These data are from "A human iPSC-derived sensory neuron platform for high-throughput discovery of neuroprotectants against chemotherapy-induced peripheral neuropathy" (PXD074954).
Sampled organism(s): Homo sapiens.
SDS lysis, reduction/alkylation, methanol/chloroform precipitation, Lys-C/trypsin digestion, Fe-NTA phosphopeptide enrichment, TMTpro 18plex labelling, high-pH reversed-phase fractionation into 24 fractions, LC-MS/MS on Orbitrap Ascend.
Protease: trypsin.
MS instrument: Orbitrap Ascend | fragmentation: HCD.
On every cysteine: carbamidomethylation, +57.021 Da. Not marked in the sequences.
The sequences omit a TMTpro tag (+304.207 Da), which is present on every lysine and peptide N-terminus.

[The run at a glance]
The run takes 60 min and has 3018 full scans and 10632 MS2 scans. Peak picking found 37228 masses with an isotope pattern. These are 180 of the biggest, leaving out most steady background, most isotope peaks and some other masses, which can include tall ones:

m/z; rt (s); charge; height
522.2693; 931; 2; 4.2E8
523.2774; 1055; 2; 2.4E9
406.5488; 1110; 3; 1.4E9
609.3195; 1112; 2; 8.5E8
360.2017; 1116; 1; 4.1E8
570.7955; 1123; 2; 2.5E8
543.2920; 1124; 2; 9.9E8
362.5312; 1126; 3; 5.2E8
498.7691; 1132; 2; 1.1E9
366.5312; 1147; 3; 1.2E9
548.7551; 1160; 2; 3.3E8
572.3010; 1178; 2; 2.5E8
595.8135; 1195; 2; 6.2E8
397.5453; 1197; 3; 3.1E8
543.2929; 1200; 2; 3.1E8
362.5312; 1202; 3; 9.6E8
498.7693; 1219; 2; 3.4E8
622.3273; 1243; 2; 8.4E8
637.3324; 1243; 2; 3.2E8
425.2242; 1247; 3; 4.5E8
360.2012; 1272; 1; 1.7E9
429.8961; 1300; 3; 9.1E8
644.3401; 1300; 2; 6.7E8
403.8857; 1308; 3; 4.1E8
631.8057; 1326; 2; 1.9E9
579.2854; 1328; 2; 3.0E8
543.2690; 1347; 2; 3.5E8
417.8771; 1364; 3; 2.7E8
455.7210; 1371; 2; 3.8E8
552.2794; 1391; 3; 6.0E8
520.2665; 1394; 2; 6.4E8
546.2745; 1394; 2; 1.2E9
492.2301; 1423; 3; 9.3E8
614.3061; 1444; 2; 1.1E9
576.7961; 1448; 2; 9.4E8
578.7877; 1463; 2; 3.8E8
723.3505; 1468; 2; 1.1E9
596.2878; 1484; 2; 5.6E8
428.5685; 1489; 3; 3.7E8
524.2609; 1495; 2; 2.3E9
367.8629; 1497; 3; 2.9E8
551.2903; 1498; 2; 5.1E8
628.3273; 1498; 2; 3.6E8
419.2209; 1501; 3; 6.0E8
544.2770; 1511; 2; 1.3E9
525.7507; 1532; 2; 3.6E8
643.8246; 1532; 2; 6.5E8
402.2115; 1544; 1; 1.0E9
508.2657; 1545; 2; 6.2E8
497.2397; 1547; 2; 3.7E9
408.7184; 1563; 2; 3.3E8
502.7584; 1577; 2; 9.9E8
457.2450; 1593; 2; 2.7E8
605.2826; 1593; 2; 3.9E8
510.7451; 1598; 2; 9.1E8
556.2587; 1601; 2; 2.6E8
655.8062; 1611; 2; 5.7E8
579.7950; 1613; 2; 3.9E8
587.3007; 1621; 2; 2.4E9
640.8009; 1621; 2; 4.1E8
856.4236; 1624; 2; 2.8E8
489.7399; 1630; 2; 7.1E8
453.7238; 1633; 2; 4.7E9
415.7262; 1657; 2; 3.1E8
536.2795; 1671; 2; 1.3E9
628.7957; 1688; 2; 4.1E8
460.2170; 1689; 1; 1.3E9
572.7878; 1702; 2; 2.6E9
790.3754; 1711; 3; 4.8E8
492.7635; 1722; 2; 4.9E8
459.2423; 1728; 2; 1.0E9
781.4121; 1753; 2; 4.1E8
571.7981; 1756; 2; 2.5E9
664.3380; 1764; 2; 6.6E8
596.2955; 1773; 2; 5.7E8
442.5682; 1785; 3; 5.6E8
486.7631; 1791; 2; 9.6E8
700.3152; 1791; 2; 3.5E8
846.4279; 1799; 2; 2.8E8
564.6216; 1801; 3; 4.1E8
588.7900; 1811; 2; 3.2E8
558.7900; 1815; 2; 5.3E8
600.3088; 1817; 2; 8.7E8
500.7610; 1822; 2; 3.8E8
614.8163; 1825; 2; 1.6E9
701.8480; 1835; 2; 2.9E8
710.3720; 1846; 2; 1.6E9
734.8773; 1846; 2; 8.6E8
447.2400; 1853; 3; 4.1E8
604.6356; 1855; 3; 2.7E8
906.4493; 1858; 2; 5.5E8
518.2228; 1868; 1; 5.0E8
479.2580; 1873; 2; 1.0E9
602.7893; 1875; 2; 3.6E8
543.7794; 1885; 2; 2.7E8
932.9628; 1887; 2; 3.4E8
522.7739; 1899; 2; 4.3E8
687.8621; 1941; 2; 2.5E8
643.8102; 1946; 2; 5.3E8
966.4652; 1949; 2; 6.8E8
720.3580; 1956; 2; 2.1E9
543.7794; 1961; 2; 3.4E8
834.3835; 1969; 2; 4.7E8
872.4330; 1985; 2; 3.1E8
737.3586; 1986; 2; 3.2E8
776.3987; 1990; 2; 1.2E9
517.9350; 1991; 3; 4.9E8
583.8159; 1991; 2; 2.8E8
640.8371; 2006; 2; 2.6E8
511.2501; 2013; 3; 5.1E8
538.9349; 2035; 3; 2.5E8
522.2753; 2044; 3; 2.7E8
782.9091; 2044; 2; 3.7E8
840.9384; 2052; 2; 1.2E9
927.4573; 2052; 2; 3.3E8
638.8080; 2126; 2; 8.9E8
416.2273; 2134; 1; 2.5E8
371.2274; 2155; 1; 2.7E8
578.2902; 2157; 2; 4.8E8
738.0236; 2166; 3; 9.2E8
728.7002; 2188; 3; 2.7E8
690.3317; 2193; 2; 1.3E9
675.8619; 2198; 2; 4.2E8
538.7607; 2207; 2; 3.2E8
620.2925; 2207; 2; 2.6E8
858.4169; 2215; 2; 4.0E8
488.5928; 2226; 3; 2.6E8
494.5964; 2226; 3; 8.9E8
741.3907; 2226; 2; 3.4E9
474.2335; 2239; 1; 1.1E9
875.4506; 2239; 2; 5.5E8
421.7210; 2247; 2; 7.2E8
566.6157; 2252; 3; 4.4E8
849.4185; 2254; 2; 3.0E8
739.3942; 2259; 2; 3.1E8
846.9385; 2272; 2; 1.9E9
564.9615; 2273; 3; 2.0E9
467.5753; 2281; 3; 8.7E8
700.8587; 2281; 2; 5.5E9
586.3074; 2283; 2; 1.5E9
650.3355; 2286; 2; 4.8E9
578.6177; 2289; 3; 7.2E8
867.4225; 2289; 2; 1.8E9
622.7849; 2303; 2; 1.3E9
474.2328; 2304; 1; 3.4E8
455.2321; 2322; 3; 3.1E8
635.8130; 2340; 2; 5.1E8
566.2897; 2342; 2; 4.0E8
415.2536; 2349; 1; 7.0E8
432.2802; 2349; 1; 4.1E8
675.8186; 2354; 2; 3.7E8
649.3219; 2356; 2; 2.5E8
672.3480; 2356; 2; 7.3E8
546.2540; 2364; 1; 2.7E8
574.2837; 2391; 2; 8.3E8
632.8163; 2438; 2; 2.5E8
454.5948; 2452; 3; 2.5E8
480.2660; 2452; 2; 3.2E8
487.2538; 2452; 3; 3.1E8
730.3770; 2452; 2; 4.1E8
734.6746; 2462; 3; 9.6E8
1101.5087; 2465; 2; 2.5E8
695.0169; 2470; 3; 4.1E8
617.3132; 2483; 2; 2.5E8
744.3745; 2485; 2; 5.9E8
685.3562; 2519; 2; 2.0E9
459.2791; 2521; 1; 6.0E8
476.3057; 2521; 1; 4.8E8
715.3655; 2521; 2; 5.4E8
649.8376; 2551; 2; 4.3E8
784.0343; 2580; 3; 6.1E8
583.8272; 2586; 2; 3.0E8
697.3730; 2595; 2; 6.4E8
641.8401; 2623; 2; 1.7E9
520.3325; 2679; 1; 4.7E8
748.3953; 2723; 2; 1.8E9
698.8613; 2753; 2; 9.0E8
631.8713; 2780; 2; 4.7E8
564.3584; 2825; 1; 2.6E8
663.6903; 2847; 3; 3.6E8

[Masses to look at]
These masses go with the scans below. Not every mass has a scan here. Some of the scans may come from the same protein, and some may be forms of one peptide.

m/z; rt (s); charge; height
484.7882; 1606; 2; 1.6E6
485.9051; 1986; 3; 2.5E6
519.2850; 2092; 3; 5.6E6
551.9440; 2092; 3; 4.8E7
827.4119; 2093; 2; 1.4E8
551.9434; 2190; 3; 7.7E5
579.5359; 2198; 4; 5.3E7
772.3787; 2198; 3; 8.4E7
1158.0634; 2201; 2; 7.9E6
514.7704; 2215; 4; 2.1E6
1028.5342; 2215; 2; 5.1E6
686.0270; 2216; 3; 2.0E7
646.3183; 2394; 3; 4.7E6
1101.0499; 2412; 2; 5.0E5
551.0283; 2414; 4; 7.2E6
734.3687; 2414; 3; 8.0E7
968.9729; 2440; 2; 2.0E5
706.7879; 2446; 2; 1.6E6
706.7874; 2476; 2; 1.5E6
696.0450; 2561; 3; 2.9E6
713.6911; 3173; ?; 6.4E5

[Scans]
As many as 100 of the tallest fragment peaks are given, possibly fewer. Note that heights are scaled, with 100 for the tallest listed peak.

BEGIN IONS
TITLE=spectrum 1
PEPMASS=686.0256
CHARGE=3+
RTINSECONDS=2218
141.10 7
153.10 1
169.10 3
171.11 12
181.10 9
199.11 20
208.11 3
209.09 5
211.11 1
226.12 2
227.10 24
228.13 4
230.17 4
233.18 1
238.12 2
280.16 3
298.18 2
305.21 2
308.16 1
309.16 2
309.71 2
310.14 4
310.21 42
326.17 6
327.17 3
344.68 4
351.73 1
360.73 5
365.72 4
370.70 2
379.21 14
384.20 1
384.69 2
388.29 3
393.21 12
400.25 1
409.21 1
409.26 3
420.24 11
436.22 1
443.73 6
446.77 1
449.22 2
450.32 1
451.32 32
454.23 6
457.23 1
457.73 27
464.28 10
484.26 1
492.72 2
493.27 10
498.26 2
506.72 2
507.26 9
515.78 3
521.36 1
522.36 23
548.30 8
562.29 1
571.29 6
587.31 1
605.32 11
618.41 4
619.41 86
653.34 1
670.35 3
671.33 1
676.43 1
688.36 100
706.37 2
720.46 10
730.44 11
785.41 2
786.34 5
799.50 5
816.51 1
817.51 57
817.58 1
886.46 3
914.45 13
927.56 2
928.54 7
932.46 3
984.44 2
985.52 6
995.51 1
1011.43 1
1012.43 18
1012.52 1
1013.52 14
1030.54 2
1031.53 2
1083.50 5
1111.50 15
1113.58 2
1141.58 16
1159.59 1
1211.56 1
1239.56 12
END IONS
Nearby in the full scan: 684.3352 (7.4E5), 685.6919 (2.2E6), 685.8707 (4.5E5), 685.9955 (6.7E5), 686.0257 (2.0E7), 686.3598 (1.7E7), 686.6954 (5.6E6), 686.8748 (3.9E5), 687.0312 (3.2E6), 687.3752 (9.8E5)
Assignments: y1 at 451.32, y2 at 522.36, y3 at 619.41, y3(2+) at 310.21, y4 at 720.46, y4(2+) at 360.73, y5 at 817.51, y5(2+) at 409.26, b1 at 420.24, b2 at 548.30, b3 at 605.32, b4 at 786.34, b6 at 1012.43, b7 at 1111.50, b8 at 1239.56, y4-H2O(2+) at 351.73, y5-H2O at 799.50, y5-H2O(2+) at 400.25, y6-H2O at 927.56, y6-NH3 at 928.54, y6-H2O(2+) at 464.28, b3-H2O at 587.31, b4-H3PO4 at 688.36, b5-H3PO4 at 785.41, b6-H3PO4 at 914.45, b7-H3PO4 at 1013.52, b8-H3PO4 at 1141.58, a6 at 984.44, a7 at 1083.50, a8 at 1211.56, int(PA-CO) at 141.10, int(PA) at 169.10, int(PT-CO) at 171.11, int(PT-H2O) at 181.10, int(PT) at 199.11, int(PE-H2O) at 209.09, int(QP) at 226.12, int(PE) at 227.10, int(VQ) at 228.13, int(PEV-H2O) at 308.16, int(QPT-H2O) at 309.16, int(PEV) at 326.17, int(QPT) at 327.17, int(PEVQ) at 454.23, whole tag at 305.21
Hits:
1) DQGT[Phospho]PEVQPTPAK - 99%
Protein: ATP-dependent DNA helicase Q5 (RECQL5, O94762)

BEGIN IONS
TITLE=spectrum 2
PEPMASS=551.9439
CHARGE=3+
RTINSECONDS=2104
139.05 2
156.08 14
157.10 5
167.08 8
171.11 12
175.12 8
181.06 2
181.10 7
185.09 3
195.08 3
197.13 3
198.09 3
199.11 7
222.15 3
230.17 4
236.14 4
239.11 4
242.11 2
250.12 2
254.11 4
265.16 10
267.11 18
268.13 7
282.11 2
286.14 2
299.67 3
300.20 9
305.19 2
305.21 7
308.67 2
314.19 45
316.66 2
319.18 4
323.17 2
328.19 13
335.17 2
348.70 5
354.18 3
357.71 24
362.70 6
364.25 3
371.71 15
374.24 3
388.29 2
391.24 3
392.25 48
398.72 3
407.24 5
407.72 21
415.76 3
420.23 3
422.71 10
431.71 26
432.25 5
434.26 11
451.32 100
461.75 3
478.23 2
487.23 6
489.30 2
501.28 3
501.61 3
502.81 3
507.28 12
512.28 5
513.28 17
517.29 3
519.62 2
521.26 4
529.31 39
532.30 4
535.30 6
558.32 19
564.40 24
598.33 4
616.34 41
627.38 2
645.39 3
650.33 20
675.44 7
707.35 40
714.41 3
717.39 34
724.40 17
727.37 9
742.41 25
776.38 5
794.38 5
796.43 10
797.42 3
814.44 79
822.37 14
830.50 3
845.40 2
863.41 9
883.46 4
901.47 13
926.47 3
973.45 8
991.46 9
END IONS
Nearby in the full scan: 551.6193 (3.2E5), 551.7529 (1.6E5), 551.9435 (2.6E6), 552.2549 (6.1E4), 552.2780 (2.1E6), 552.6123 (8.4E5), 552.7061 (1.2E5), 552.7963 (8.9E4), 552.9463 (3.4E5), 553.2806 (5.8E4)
Assignments: y1 at 175.12, y4 at 432.25, y5 at 529.31, y5(2+) at 265.16, y6 at 616.34, y6(2+) at 308.67, y7 at 717.39, y8 at 814.44, y8(2+) at 407.72, y9 at 901.47, b1 at 392.25, b2 at 489.30, y5-NH3 at 512.28, y6-H2O at 598.33, y6-H2O(2+) at 299.67, y8-H2O at 796.43, y8-NH3 at 797.42, y8-H2O(2+) at 398.72, y9-H2O at 883.46, b3-H3PO4 at 558.32, b5-H3PO4 at 742.41, b5-H2O at 822.37, a1 at 364.25, int(SPG) at 242.11, int(SPT-H2O) at 268.13, int(SPT) at 286.14, whole tag at 305.21
Hits:
1) SPS[Phospho]PSPTSPGSLR - 99%
Protein: Serine/threonine-protein kinase DCLK1 (DCLK1, O15075)

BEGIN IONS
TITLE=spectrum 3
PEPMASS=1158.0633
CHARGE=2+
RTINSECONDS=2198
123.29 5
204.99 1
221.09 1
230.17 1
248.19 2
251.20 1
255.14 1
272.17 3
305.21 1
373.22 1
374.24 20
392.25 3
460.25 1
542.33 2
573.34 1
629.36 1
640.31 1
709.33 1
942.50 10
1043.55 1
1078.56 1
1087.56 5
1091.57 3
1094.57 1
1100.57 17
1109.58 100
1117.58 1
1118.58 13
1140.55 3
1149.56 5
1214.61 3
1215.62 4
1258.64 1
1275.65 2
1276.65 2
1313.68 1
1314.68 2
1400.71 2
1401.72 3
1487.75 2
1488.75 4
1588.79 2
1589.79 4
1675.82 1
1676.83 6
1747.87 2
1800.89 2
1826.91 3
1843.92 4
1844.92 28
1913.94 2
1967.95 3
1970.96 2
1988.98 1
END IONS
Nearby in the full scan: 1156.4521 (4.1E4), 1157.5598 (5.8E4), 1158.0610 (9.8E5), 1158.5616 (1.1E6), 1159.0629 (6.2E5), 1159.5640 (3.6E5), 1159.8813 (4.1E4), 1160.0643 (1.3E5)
Assignments: y2 at 272.17, y3 at 373.22, y4 at 460.25, y5 at 573.34, y9 at 942.50, y10 at 1043.55, y11 at 1100.57, y12 at 1214.61, y13 at 1313.68, y14 at 1400.71, y15 at 1487.75, y16 at 1588.79, y17 at 1675.82, y19 at 1843.92, b3 at 640.31, y2-NH3 at 255.14, b3-H3PO4 at 542.33, b4-H3PO4 at 629.36, b4-H2O at 709.33, b9-H3PO4 at 1117.58, b11-H3PO4 at 1275.65, b17-H3PO4 at 1844.92, precursor-NH3(2+) at 1149.56, whole tag at 305.21, y12 13C at 1215.62, b11-H3PO4 13C at 1276.65, y13 13C at 1314.68
Hits:
1) S[Phospho]PASTSSVNGTPGSQLSTPR - 99%
Protein: Serine/threonine-protein kinase DCLK1 (DCLK1, O15075)

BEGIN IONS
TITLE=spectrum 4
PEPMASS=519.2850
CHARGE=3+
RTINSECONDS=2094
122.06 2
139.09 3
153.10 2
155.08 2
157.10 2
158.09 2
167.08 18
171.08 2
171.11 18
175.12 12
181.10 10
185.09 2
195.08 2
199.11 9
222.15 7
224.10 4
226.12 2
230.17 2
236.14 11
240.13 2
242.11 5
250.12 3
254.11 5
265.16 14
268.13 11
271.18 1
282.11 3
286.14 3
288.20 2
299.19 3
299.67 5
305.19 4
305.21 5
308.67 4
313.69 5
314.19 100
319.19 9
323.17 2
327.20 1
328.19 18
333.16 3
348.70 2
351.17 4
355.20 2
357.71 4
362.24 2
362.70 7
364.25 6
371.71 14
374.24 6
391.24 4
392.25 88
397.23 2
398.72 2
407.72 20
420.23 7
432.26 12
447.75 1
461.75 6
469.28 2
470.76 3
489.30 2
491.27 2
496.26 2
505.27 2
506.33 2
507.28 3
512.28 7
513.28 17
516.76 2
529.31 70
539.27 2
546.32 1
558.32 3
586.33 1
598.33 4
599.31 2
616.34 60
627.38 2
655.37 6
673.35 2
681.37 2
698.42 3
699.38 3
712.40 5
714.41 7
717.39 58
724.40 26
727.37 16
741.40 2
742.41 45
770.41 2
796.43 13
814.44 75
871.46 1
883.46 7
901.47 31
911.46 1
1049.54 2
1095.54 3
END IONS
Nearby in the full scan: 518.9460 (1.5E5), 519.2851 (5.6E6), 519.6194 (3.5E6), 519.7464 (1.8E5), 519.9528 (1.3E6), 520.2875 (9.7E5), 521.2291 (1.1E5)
Relative to scan 2, the neutral mass is about 97.98 Da lighter. The peaks in common include scan 2's y5, y5(2+), y6, y6(2+), y7, y8, y8(2+) and y9.
Assignments: y1 at 175.12, y2 at 288.20, y4 at 432.26, y5 at 529.31, y5(2+) at 265.16, y6 at 616.34, y6(2+) at 308.67, y7 at 717.39, y8 at 814.44, y8(2+) at 407.72, y9 at 901.47, b1 at 392.25, b2 at 489.30, b3 at 558.32, b4 at 655.37, b5 at 742.41, y1-NH3 at 158.09, y2-NH3 at 271.18, y5-NH3 at 512.28, y6-H2O at 598.33, y6-NH3 at 599.31, y6-H2O(2+) at 299.67, y7-H2O at 699.38, y8-H2O at 796.43, y8-H2O(2+) at 398.72, y9-H2O at 883.46, y11-H2O at 1049.54, b5-H2O at 724.40, a1 at 364.25, a4 at 627.38, a5 at 714.41, precursor-H2O(3+) at 513.28, int(PS[Dehydrated]-CO) at 139.09, int(PG) at 155.08, int(PS-CO) at 157.10, int(PS[Dehydrated]) at 167.08, int(PT-CO) at 171.11, int(PT-H2O) at 181.10, int(PS) at 185.09, int(PT) at 199.11, int(SPG-H2O) at 224.10, int(SPG) at 242.11, int(S[Dehydrated]PS) at 254.11, int(SPT-H2O) at 268.13, int(SPT) at 286.14, int(PS[Dehydrated]PS) at 351.17, int(PGSL) at 355.20, whole tag at 305.21
Hits:
1) SPS[Dehydrated]PSPTSPGSLR - 85%
Protein: Serine/threonine-protein kinase DCLK1 (DCLK1, O15075)

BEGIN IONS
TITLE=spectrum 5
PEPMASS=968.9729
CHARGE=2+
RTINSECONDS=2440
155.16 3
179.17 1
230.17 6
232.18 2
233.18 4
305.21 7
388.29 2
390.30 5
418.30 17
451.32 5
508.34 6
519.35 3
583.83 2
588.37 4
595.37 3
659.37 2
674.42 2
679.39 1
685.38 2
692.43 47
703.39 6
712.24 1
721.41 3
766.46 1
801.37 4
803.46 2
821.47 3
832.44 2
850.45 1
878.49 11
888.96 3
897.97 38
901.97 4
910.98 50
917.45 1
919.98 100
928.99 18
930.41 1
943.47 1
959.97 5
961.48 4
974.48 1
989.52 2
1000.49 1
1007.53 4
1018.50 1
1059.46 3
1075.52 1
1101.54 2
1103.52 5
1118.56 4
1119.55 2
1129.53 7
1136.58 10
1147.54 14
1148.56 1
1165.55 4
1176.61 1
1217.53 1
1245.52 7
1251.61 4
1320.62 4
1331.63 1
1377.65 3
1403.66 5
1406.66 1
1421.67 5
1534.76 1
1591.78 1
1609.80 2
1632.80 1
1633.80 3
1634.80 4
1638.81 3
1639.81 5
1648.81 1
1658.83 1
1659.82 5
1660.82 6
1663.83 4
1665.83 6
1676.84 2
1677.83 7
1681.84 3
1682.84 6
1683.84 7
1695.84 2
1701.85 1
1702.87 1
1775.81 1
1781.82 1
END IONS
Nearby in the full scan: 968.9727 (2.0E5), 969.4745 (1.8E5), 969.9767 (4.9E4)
Assignments: y1 at 451.32, y2 at 508.34, y3 at 595.37, y4 at 692.43, y5 at 821.47, y6 at 878.49, y7 at 1007.53, y8 at 1136.58, y9 at 1251.61, b1 at 418.30, b2 at 519.35, b4 at 801.37, b5 at 930.41, b6 at 1059.46, b8 at 1245.52, y4-H2O at 674.42, y5-H2O at 803.46, y7-H2O at 989.52, y8-H2O at 1118.56, y8-NH3 at 1119.55, y10-H3PO4 at 1320.62, y11-H3PO4 at 1421.67, b3-H3PO4 at 588.37, b4-H3PO4 at 703.39, b5-H3PO4 at 832.44, b6-H3PO4 at 961.48, b7-H3PO4 at 1018.50, b8-H3PO4 at 1147.54, b10-H3PO4 at 1331.63, a1 at 390.30, a8 at 1217.53, precursor-H3PO4(2+) at 919.98, precursor-H2O(2+) at 959.97, whole tag at 305.21
Hits:
1) LTS[Phospho]DEEGEPSGK - 98%
Protein: RNA polymerase-associated protein LEO1 (LEO1, Q8WVC0)

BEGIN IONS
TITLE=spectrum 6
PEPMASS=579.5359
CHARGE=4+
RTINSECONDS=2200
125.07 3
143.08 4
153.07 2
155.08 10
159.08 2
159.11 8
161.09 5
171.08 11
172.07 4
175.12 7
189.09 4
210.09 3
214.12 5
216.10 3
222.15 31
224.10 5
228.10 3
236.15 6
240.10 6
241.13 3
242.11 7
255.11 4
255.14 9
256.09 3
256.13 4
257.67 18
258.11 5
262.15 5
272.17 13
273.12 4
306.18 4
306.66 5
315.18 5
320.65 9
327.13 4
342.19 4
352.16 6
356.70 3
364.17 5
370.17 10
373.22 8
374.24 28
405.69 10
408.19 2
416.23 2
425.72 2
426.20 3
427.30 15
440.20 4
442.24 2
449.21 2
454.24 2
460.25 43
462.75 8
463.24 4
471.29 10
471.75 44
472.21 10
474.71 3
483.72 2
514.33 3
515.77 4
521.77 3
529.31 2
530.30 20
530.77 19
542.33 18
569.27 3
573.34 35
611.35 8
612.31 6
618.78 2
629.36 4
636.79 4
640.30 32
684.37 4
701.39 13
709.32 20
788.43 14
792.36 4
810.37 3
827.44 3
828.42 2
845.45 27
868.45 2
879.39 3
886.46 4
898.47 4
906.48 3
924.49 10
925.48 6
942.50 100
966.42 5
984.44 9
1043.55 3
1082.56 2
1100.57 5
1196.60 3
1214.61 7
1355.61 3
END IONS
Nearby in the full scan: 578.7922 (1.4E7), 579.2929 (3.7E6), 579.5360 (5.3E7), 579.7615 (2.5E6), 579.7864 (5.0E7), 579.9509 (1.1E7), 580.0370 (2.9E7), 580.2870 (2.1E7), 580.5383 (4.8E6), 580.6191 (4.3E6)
Same neutral mass as scan 3, at another charge and at about the same time. Shared peaks include that scan's y2, y3, y4, y5, y9, y10, y11 and y12.
Assignments: y1 at 175.12, y2 at 272.17, y3 at 373.22, y4 at 460.25, y5 at 573.34, y6 at 701.39, y7 at 788.43, y8 at 845.45, y9 at 942.50, y9(2+) at 471.75, y10 at 1043.55, y11 at 1100.57, y12 at 1214.61, b1 at 472.21, b2 at 569.27, b3 at 640.30, y2-NH3 at 255.14, y4-H2O at 442.24, y6-NH3 at 684.37, y6-H2O(2+) at 342.19, y8-H2O at 827.44, y8-NH3 at 828.42, y9-H2O at 924.49, y9-NH3 at 925.48, y9-H2O(2+) at 462.75, y9-NH3(2+) at 463.24, y11-H2O at 1082.56, y12-H2O at 1196.60, b2-H3PO4 at 471.29, b3-H3PO4 at 542.33, b4-H3PO4 at 629.36, b4-H2O at 709.32, b5-H2O at 810.37, b7-H2O at 984.44, b11-H2O at 1355.61, a3 at 612.31, int(PG) at 155.08, int(AS) at 159.08, int(ST-CO) at 161.09, int(ST-H2O) at 171.08, int(NG) at 172.07, int(ST) at 189.09, int(VN) at 214.12, int(SQ) at 216.10, int(PGS-H2O) at 224.10, int(PGS) at 242.11, int(NGT-H2O) at 255.11, int(PAS) at 256.13, int(NGT) at 273.12, int(NGTP) at 370.17
Hits:
1) S[Phospho]PASTSSVNGTPGSQLSTPR - 99%
Protein: Serine/threonine-protein kinase DCLK1 (DCLK1, O15075)

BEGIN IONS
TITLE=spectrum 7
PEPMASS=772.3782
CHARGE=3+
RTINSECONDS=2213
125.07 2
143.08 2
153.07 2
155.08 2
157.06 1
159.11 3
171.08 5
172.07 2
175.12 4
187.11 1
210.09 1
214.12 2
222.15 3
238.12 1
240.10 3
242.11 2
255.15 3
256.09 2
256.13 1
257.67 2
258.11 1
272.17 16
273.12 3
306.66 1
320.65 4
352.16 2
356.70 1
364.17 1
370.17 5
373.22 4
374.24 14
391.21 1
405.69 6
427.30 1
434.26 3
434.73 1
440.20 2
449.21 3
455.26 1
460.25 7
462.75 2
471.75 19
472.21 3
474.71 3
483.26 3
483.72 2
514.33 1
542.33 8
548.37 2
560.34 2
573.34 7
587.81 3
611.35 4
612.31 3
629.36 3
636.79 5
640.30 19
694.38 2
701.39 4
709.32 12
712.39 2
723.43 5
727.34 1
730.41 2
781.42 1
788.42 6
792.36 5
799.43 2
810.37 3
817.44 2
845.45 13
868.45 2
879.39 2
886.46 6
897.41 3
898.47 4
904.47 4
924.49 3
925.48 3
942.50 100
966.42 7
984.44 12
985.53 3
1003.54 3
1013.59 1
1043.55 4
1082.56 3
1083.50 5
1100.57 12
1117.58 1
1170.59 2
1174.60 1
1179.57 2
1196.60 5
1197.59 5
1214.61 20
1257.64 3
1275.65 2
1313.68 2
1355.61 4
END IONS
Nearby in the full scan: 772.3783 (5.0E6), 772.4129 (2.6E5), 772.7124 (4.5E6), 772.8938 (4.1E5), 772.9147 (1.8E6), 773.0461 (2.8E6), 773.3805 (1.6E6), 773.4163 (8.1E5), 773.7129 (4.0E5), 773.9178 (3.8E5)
The same neutral mass as scan 3, at another charge and at about the same time. Shared peaks include that scan's y3, y4, y5, y9, y10, y11, y12 and y13.
Assignments: y1 at 175.12, y2 at 272.17, y3 at 373.22, y4 at 460.25, y5 at 573.34, y6 at 701.39, y7 at 788.42, y8 at 845.45, y9 at 942.50, y9(2+) at 471.75, y10 at 1043.55, y11 at 1100.57, y12 at 1214.61, y13 at 1313.68, b1 at 472.21, b3 at 640.30, b4 at 727.34, y2-NH3 at 255.15, y9-H2O at 924.49, y9-NH3 at 925.48, y9-H2O(2+) at 462.75, y11-H2O at 1082.56, y12-H2O at 1196.60, y12-NH3 at 1197.59, b3-H3PO4 at 542.33, b4-H3PO4 at 629.36, b4-H2O at 709.32, b5-H3PO4 at 730.41, b5-H2O at 810.37, b6-H3PO4 at 817.44, b6-H2O at 897.41, b7-H3PO4 at 904.47, b7-H2O at 984.44, b8-H3PO4 at 1003.54, b8-H2O at 1083.50, b9-H3PO4 at 1117.58, b10-H3PO4 at 1174.60, b11-H3PO4 at 1275.65, b11-H2O at 1355.61, a3 at 612.31, int(PG) at 155.08, int(SV-CO) at 159.11, int(NG) at 172.07, int(SV) at 187.11, int(VN) at 214.12, int(PAS-H2O) at 238.12, int(PGS) at 242.11, int(PAS) at 256.13, int(NGT) at 273.12, int(NGTP) at 370.17, int(PGSQL) at 483.26
Hits:
1) S[Phospho]PASTSSVNGTPGSQLSTPR - 99%
Protein: Serine/threonine-protein kinase DCLK1 (DCLK1, O15075)

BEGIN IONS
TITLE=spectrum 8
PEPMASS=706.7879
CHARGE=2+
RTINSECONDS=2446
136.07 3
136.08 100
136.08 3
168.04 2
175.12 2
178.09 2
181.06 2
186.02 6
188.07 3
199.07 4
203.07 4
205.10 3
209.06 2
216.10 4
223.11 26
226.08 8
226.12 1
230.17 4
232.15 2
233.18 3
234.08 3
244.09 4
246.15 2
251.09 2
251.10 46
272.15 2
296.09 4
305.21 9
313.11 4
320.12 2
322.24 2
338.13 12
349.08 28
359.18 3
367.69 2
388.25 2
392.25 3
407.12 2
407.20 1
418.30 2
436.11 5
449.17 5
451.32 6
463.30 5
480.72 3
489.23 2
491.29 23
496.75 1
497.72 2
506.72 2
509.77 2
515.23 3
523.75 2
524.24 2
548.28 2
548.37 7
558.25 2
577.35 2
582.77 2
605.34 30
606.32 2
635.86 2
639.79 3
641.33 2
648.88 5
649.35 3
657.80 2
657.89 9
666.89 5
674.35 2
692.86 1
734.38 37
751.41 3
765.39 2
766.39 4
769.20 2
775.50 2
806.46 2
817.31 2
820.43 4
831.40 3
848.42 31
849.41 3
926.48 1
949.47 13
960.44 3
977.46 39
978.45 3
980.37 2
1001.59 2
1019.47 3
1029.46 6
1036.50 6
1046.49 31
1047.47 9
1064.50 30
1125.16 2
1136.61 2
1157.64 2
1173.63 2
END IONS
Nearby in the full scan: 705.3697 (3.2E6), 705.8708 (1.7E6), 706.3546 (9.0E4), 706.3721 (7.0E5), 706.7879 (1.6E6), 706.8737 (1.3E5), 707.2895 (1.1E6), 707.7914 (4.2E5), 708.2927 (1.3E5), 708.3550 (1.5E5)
Assignments: y1 at 186.02, y2 at 349.08, y3 at 436.11, b1 at 491.29, b2 at 605.34, b3 at 734.38, b4 at 848.42, b5 at 977.46, b6 at 1064.50, y2-H3PO4 at 251.10, y3-H3PO4 at 338.13, b4-NH3 at 831.40, b5-NH3 at 960.44, b6-H2O at 1046.49, b6-NH3 at 1047.47, a1 at 463.30, a2 at 577.35, a4 at 820.43, a5 at 949.47, a6 at 1036.50, precursor-H3PO4(2+) at 657.80, int(NE-CO) at 216.10, int(NE-H2O) at 226.08, int(NE) at 244.09, Y immonium at 136.08, whole tag at 305.21
Hits:
1) WNENESYS[Phospho] - 99%
Protein: Integrin alpha-6 (ITGA6, P23229)

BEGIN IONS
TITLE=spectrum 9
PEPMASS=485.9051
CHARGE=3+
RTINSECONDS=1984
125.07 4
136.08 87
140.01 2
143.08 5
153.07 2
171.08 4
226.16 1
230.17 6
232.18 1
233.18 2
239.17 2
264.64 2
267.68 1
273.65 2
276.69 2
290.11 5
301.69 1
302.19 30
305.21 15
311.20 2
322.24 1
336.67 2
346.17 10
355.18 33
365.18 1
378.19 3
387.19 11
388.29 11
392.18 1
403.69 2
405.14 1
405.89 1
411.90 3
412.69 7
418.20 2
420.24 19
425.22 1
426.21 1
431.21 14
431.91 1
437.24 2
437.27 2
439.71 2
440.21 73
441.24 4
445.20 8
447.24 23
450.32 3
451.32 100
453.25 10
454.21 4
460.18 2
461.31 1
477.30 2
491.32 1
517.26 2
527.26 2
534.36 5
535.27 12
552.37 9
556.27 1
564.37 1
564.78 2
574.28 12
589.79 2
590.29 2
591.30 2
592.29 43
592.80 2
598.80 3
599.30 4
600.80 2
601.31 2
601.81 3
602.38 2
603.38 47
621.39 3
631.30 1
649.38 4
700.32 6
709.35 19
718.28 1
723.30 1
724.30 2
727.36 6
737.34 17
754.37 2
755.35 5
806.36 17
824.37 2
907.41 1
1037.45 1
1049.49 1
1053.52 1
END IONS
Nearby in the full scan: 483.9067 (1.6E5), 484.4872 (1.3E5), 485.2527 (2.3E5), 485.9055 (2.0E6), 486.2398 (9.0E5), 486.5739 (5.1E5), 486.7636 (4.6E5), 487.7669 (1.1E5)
Assignments: -
Hits: no confident match

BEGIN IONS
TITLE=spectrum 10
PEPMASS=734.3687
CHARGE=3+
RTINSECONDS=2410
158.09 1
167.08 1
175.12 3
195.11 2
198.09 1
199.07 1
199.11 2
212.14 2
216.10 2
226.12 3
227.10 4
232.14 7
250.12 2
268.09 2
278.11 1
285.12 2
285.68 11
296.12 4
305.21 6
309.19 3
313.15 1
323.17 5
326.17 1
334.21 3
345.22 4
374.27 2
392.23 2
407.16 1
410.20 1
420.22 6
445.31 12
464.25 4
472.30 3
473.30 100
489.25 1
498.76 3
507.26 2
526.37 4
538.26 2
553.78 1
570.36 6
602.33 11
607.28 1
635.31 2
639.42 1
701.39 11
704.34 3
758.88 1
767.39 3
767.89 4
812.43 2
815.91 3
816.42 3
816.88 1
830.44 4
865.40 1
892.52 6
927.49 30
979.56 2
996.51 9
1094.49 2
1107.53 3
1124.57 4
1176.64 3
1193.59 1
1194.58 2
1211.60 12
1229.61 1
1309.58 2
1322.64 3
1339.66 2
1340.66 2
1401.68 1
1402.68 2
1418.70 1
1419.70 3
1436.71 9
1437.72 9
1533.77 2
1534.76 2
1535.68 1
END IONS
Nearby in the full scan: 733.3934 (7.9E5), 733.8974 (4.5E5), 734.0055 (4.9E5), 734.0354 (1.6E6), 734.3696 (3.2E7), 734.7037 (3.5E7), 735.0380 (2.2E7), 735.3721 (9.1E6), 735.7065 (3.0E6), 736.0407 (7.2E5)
Assignments: y1 at 175.12, y2 at 232.14, y3 at 345.22, y5 at 602.33, y6 at 701.39, y7 at 830.44, y8 at 927.49, y8(2+) at 464.25, y9 at 1094.49, y11 at 1309.58, b2 at 473.30, b3 at 570.36, b6 at 892.52, y1-NH3 at 158.09, y7-H2O at 812.43, y9-H3PO4 at 996.51, y9-H3PO4(2+) at 498.76, y10-H3PO4 at 1124.57, y11-H3PO4 at 1211.60, y12-H3PO4 at 1339.66, y13-H3PO4 at 1436.71, y14-H3PO4 at 1533.77, y14-H3PO4(2+) at 767.39, y15-H3PO4(2+) at 815.91, a1 at 374.27, a2 at 445.31, int(PP) at 195.11, int(QS-H2O) at 198.09, int(PE-CO) at 199.11, int(QS) at 216.10, int(PQ) at 226.12, int(PE) at 227.10, int(PQS) at 313.15, int(PPQ) at 323.17, int(PEV) at 326.17, int(PPQS) at 410.20, int(PPPQ) at 420.22, int(PPPQS) at 507.26, int(PPQSQ) at 538.26, int(PPPQSQ) at 635.31, whole tag at 305.21, y14-H3PO4(2+) 13C at 767.89, y15-H3PO4(2+) 13C at 816.42, y12-H3PO4 13C at 1340.66, y13-H3PO4 13C at 1437.72, y14-H3PO4 13C at 1534.76
Hits:
1) PAPPPQSQS[Phospho]PEVEQLGR - 99%
Protein: Nuclear pore complex protein Nup98-Nup96 (NUP98, P52948)

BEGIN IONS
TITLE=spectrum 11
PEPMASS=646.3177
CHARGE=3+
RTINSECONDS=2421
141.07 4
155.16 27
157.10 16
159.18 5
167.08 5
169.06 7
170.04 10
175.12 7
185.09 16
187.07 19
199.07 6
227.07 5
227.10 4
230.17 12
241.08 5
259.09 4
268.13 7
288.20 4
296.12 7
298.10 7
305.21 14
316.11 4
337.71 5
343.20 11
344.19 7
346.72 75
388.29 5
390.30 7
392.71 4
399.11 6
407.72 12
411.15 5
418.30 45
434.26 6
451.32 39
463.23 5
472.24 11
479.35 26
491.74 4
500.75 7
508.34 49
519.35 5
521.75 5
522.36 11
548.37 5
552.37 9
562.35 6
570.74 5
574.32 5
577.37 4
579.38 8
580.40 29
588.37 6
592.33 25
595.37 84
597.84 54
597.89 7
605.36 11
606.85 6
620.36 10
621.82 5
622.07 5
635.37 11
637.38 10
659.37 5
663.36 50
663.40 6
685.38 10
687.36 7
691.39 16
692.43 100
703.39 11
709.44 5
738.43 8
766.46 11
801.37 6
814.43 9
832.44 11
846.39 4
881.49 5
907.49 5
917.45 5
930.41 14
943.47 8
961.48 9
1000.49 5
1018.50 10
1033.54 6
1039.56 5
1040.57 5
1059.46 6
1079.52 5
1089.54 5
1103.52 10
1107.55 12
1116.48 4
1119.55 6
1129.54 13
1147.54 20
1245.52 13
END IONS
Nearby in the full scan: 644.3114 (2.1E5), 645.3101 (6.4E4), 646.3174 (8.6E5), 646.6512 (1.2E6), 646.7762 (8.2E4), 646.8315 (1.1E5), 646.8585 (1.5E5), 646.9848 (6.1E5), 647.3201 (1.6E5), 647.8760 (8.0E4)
Same neutral mass as scan 5, at another charge and at about the same time. Shared peaks include scan 5's b4, b5, b6, b8, y1, y2, y3 and y4.
Assignments: y1 at 451.32, y2 at 508.34, y3 at 595.37, y4 at 692.43, y4(2+) at 346.72, b1 at 418.30, b2 at 519.35, b4 at 801.37, b5 at 930.41, b6 at 1059.46, b7 at 1116.48, b8 at 1245.52, y3-H2O at 577.37, y4-H2O(2+) at 337.71, y8-NH3 at 1119.55, b3-H3PO4 at 588.37, b4-H3PO4 at 703.39, b5-H3PO4 at 832.44, b6-H3PO4 at 961.48, b7-H3PO4 at 1018.50, b8-H3PO4 at 1147.54, a1 at 390.30, int(PS-CO) at 157.10, int(PS-H2O) at 167.08, int(EG-H2O) at 169.06, int(PS) at 185.09, int(EG) at 187.07, int(EP) at 227.10, int(EE-H2O) at 241.08, int(EE) at 259.09, int(EEG-H2O) at 298.10, int(EEG) at 316.11, whole tag at 305.21
Hits:
1) LTS[Phospho]DEEGEPSGK - 98%
Protein: RNA polymerase-associated protein LEO1 (LEO1, Q8WVC0)

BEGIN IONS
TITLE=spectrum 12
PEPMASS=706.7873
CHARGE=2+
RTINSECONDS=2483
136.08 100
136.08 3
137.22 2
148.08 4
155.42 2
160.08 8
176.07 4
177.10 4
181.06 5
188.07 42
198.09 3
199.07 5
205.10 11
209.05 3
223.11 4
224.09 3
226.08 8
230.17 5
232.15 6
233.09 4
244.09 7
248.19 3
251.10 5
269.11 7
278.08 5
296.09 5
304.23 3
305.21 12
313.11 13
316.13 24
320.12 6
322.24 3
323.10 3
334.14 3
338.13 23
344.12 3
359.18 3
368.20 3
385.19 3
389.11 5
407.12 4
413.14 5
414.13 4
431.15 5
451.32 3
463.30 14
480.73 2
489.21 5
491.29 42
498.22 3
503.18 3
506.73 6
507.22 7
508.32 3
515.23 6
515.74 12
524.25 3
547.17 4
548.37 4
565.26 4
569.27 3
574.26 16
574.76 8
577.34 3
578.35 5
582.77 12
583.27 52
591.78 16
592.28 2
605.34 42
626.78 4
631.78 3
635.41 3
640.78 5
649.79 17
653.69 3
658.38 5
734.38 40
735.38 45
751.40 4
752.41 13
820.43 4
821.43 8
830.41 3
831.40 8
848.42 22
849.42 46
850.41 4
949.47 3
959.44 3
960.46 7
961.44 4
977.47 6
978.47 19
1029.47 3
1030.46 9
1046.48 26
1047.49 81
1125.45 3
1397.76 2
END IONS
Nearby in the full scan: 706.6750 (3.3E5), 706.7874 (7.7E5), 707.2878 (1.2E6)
The same precursor as scan 8. A modification may sit on another residue here, which would move the fragments between the two sites. Shared peaks include scan 8's b1, b2, b3, b4 and b5.
Assignments: y2 at 269.11, b1 at 491.29, b2 at 605.34, b3 at 734.38, b4 at 848.42, b5 at 977.47, y2-H2O at 251.10, y3-H3PO4 at 338.13, b4-H2O at 830.41, b4-NH3 at 831.40, b5-H2O at 959.44, b6-H3PO4 at 1046.48, a1 at 463.30, a2 at 577.34, a4 at 820.43, a5 at 949.47, Y immonium at 136.08, whole tag at 305.21
Hits:
1) WNENES[Phospho]YS - 99%
Protein: Integrin alpha-6 (ITGA6, P23229)

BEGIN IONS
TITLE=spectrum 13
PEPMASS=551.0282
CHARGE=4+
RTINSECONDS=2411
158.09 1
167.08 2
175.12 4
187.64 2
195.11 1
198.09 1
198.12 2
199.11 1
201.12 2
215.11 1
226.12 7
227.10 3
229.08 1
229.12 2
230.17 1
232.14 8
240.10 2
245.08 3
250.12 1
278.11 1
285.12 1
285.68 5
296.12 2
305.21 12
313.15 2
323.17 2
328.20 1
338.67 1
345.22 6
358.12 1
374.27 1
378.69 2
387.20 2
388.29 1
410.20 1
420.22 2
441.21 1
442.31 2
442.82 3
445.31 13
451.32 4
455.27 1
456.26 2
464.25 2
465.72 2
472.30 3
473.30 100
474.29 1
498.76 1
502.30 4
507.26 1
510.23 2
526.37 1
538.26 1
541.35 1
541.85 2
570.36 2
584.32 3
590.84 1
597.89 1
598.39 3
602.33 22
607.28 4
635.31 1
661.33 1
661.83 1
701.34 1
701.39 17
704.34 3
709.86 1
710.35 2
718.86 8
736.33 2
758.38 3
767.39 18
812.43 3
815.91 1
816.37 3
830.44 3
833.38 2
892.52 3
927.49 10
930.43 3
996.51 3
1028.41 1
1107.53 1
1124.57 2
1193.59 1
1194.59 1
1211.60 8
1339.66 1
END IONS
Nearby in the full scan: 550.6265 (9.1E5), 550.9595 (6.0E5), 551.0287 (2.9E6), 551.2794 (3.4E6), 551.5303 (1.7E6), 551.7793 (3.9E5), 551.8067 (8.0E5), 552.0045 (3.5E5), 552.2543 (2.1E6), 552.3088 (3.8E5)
Same neutral mass as scan 10, at another charge and at about the same time. Recurring here: that scan's y1, y2, y3, y5, y6, y7, y8 and y8(2+).
Assignments: y1 at 175.12, y2 at 232.14, y3 at 345.22, y5 at 602.33, y6 at 701.39, y7 at 830.44, y8 at 927.49, y8(2+) at 464.25, y14(2+) at 816.37, b2 at 473.30, b3 at 570.36, b6 at 892.52, y1-NH3 at 158.09, y2-NH3 at 215.11, y3-NH3 at 328.20, y4-H2O at 455.27, y4-NH3 at 456.26, y5-H2O at 584.32, y7-H2O at 812.43, y9-H3PO4 at 996.51, y9-H3PO4(2+) at 498.76, y10-H3PO4 at 1124.57, y11-H3PO4 at 1211.60, y12-H3PO4 at 1339.66, y13-H3PO4(2+) at 718.86, y14-H3PO4(2+) at 767.39, y15-H3PO4(2+) at 815.91, a1 at 374.27, a2 at 445.31, int(PP) at 195.11, int(PQ-CO) at 198.12, int(PE-CO) at 199.11, int(EV-CO) at 201.12, int(PQ) at 226.12, int(PE) at 227.10, int(EV) at 229.12, int(PQS) at 313.15, int(PPQ) at 323.17, int(PPQS) at 410.20, int(PPPQ) at 420.22, int(PQSQ) at 441.21, int(PPPQS) at 507.26, int(PPQSQ) at 538.26, int(PPPQSQ) at 635.31, whole tag at 305.21
Hits:
1) PAPPPQSQS[Phospho]PEVEQLGR - 95%
Protein: Nuclear pore complex protein Nup98-Nup96 (NUP98, P52948)

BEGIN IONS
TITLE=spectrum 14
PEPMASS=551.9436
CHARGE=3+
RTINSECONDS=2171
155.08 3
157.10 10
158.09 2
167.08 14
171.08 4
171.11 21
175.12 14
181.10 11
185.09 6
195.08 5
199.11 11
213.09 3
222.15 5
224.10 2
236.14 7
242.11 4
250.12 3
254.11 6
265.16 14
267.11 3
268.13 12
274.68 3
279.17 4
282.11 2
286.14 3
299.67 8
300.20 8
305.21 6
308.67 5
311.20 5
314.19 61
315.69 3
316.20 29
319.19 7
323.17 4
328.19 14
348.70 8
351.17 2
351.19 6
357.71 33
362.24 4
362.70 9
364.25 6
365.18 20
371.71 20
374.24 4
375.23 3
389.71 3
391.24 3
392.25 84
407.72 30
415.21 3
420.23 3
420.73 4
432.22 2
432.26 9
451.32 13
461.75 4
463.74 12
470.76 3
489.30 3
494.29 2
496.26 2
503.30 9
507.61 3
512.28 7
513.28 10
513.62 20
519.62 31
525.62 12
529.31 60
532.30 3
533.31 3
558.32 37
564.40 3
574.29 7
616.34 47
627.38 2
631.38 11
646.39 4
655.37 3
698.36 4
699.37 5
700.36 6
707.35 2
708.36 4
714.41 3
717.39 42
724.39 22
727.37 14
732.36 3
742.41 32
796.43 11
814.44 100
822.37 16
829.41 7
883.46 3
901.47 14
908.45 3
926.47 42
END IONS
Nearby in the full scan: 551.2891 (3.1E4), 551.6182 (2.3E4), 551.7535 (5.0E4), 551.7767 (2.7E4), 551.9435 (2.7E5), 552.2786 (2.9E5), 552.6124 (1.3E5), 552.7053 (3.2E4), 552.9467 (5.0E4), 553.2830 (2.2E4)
Same precursor as scan 2. The peaks in common include scan 2's y5, y5(2+), y6, y6(2+), y7, y8, y8(2+) and y9.
Assignments: y1 at 175.12, y3 at 375.23, y4 at 432.26, y5 at 529.31, y5(2+) at 265.16, y6 at 616.34, y6(2+) at 308.67, y7 at 717.39, y8 at 814.44, y8(2+) at 407.72, y9 at 901.47, b1 at 392.25, b2 at 489.30, y1-NH3 at 158.09, y5-NH3 at 512.28, y6-H2O(2+) at 299.67, y7-NH3 at 700.36, y8-H2O at 796.43, y9-H2O at 883.46, b3-H3PO4 at 558.32, b4-H3PO4 at 655.37, b5-H3PO4 at 742.41, b5-H2O at 822.37, a1 at 364.25, int(PG) at 155.08, int(PS-CO) at 157.10, int(PS-H2O) at 167.08, int(PT-CO) at 171.11, int(PT-H2O) at 181.10, int(PS) at 185.09, int(PT) at 199.11, int(SPG-H2O) at 224.10, int(SPG) at 242.11, int(SPT-H2O) at 268.13, int(SPT) at 286.14, whole tag at 305.21
Hits:
1) SPS[Phospho]PSPTSPGSLR - 99%
Protein: Serine/threonine-protein kinase DCLK1 (DCLK1, O15075)

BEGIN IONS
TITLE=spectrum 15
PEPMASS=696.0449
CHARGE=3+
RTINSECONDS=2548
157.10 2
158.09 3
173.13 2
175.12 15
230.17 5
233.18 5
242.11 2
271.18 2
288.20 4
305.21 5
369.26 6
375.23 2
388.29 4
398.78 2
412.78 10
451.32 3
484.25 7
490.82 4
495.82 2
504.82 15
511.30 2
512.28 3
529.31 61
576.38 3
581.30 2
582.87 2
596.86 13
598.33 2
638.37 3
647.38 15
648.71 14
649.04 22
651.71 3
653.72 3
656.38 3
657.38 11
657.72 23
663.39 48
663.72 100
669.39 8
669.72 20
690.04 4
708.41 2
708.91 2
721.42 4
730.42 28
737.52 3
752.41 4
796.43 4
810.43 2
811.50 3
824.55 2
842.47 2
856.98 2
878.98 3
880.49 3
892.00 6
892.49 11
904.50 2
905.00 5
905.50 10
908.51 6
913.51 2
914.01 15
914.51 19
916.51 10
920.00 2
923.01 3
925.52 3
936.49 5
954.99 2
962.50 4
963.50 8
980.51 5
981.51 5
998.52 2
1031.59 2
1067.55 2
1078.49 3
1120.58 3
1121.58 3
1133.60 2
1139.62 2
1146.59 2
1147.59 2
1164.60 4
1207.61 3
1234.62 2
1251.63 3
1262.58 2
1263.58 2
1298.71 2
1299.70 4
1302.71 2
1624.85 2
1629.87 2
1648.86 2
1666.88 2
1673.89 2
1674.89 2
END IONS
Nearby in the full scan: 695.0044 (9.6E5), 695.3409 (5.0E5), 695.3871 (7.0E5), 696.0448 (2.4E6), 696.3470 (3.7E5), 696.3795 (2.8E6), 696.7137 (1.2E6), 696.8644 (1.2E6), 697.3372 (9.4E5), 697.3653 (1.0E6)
Compared with scan 2, the neutral mass is about 432.30 Da heavier. Shared peaks include that scan's y1 and y5. Moved by the same mass: that scan's b1 to 824.55 (b2 here).
Assignments: y1 at 175.12, y2 at 288.20, y3 at 375.23, y5 at 529.31, y10 at 1078.49, y12 at 1262.58, b1 at 737.52, b1(2+) at 369.26, b2 at 824.55, b2(2+) at 412.78, b4(2+) at 504.82, b6(2+) at 596.86, y1-NH3 at 158.09, y2-NH3 at 271.18, y5-H2O at 511.30, y5-NH3 at 512.28, y6-H3PO4 at 598.33, y8-H3PO4 at 796.43, y10-H3PO4 at 980.51, y11-H3PO4 at 1067.55, y12-H3PO4 at 1164.60, y13-H3PO4 at 1251.63, b4-H2O(2+) at 495.82, b9-H3PO4(2+) at 730.42, precursor-H3PO4(3+) at 663.39, precursor-H2O(3+) at 690.04, int(PGS) at 242.11, whole tag at 305.21, precursor-H3PO4(3+) 13C at 663.72, y10-H3PO4 13C at 981.51, y12 13C at 1263.58
Hits:
1) KSPSPSPTS[Phospho]PGSLR - 95%
Protein: Serine/threonine-protein kinase DCLK1 (DCLK1, O15075)

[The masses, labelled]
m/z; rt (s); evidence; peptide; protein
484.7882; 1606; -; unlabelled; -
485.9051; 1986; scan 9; unlabelled; -
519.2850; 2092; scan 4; SPS[Dehydrated]PSPTSPGSLR; DCLK1
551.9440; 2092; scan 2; SPS[Phospho]PSPTSPGSLR; DCLK1
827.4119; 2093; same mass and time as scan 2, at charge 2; SPS[Phospho]PSPTSPGSLR; DCLK1
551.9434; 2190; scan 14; SPS[Phospho]PSPTSPGSLR; DCLK1
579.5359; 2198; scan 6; S[Phospho]PASTSSVNGTPGSQLSTPR; DCLK1
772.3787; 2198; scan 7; S[Phospho]PASTSSVNGTPGSQLSTPR; DCLK1
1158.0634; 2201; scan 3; S[Phospho]PASTSSVNGTPGSQLSTPR; DCLK1
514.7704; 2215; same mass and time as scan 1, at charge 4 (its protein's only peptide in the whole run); DQGT[Phospho]PEVQPTPAK; RECQL5 (rests on one peptide)
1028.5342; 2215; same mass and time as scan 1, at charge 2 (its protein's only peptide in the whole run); DQGT[Phospho]PEVQPTPAK; RECQL5 (rests on one peptide)
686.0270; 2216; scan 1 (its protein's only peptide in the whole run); DQGT[Phospho]PEVQPTPAK; RECQL5 (rests on one peptide)
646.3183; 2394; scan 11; LTS[Phospho]DEEGEPSGK; LEO1
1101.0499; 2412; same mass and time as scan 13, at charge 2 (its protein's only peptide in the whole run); PAPPPQSQS[Phospho]PEVEQLGR; NUP98 (rests on one peptide)
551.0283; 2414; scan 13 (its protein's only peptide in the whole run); PAPPPQSQS[Phospho]PEVEQLGR; NUP98 (rests on one peptide)
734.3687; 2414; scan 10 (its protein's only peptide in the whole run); PAPPPQSQS[Phospho]PEVEQLGR; NUP98 (rests on one peptide)
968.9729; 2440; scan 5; LTS[Phospho]DEEGEPSGK; LEO1
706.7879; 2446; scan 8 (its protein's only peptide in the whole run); WNENESYS[Phospho]; ITGA6 (rests on one peptide)
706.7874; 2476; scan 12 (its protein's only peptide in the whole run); WNENES[Phospho]YS; ITGA6 (rests on one peptide)
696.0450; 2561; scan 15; KSPSPSPTS[Phospho]PGSLR; DCLK1
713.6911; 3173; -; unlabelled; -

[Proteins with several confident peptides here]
- Scans 2, 3, 4, 6, 7, 14 and 15: 3 peptides of Serine/threonine-protein kinase DCLK1 (DCLK1, O15075). These scans cover residues 307-326 and 329-342 of its 740 residues.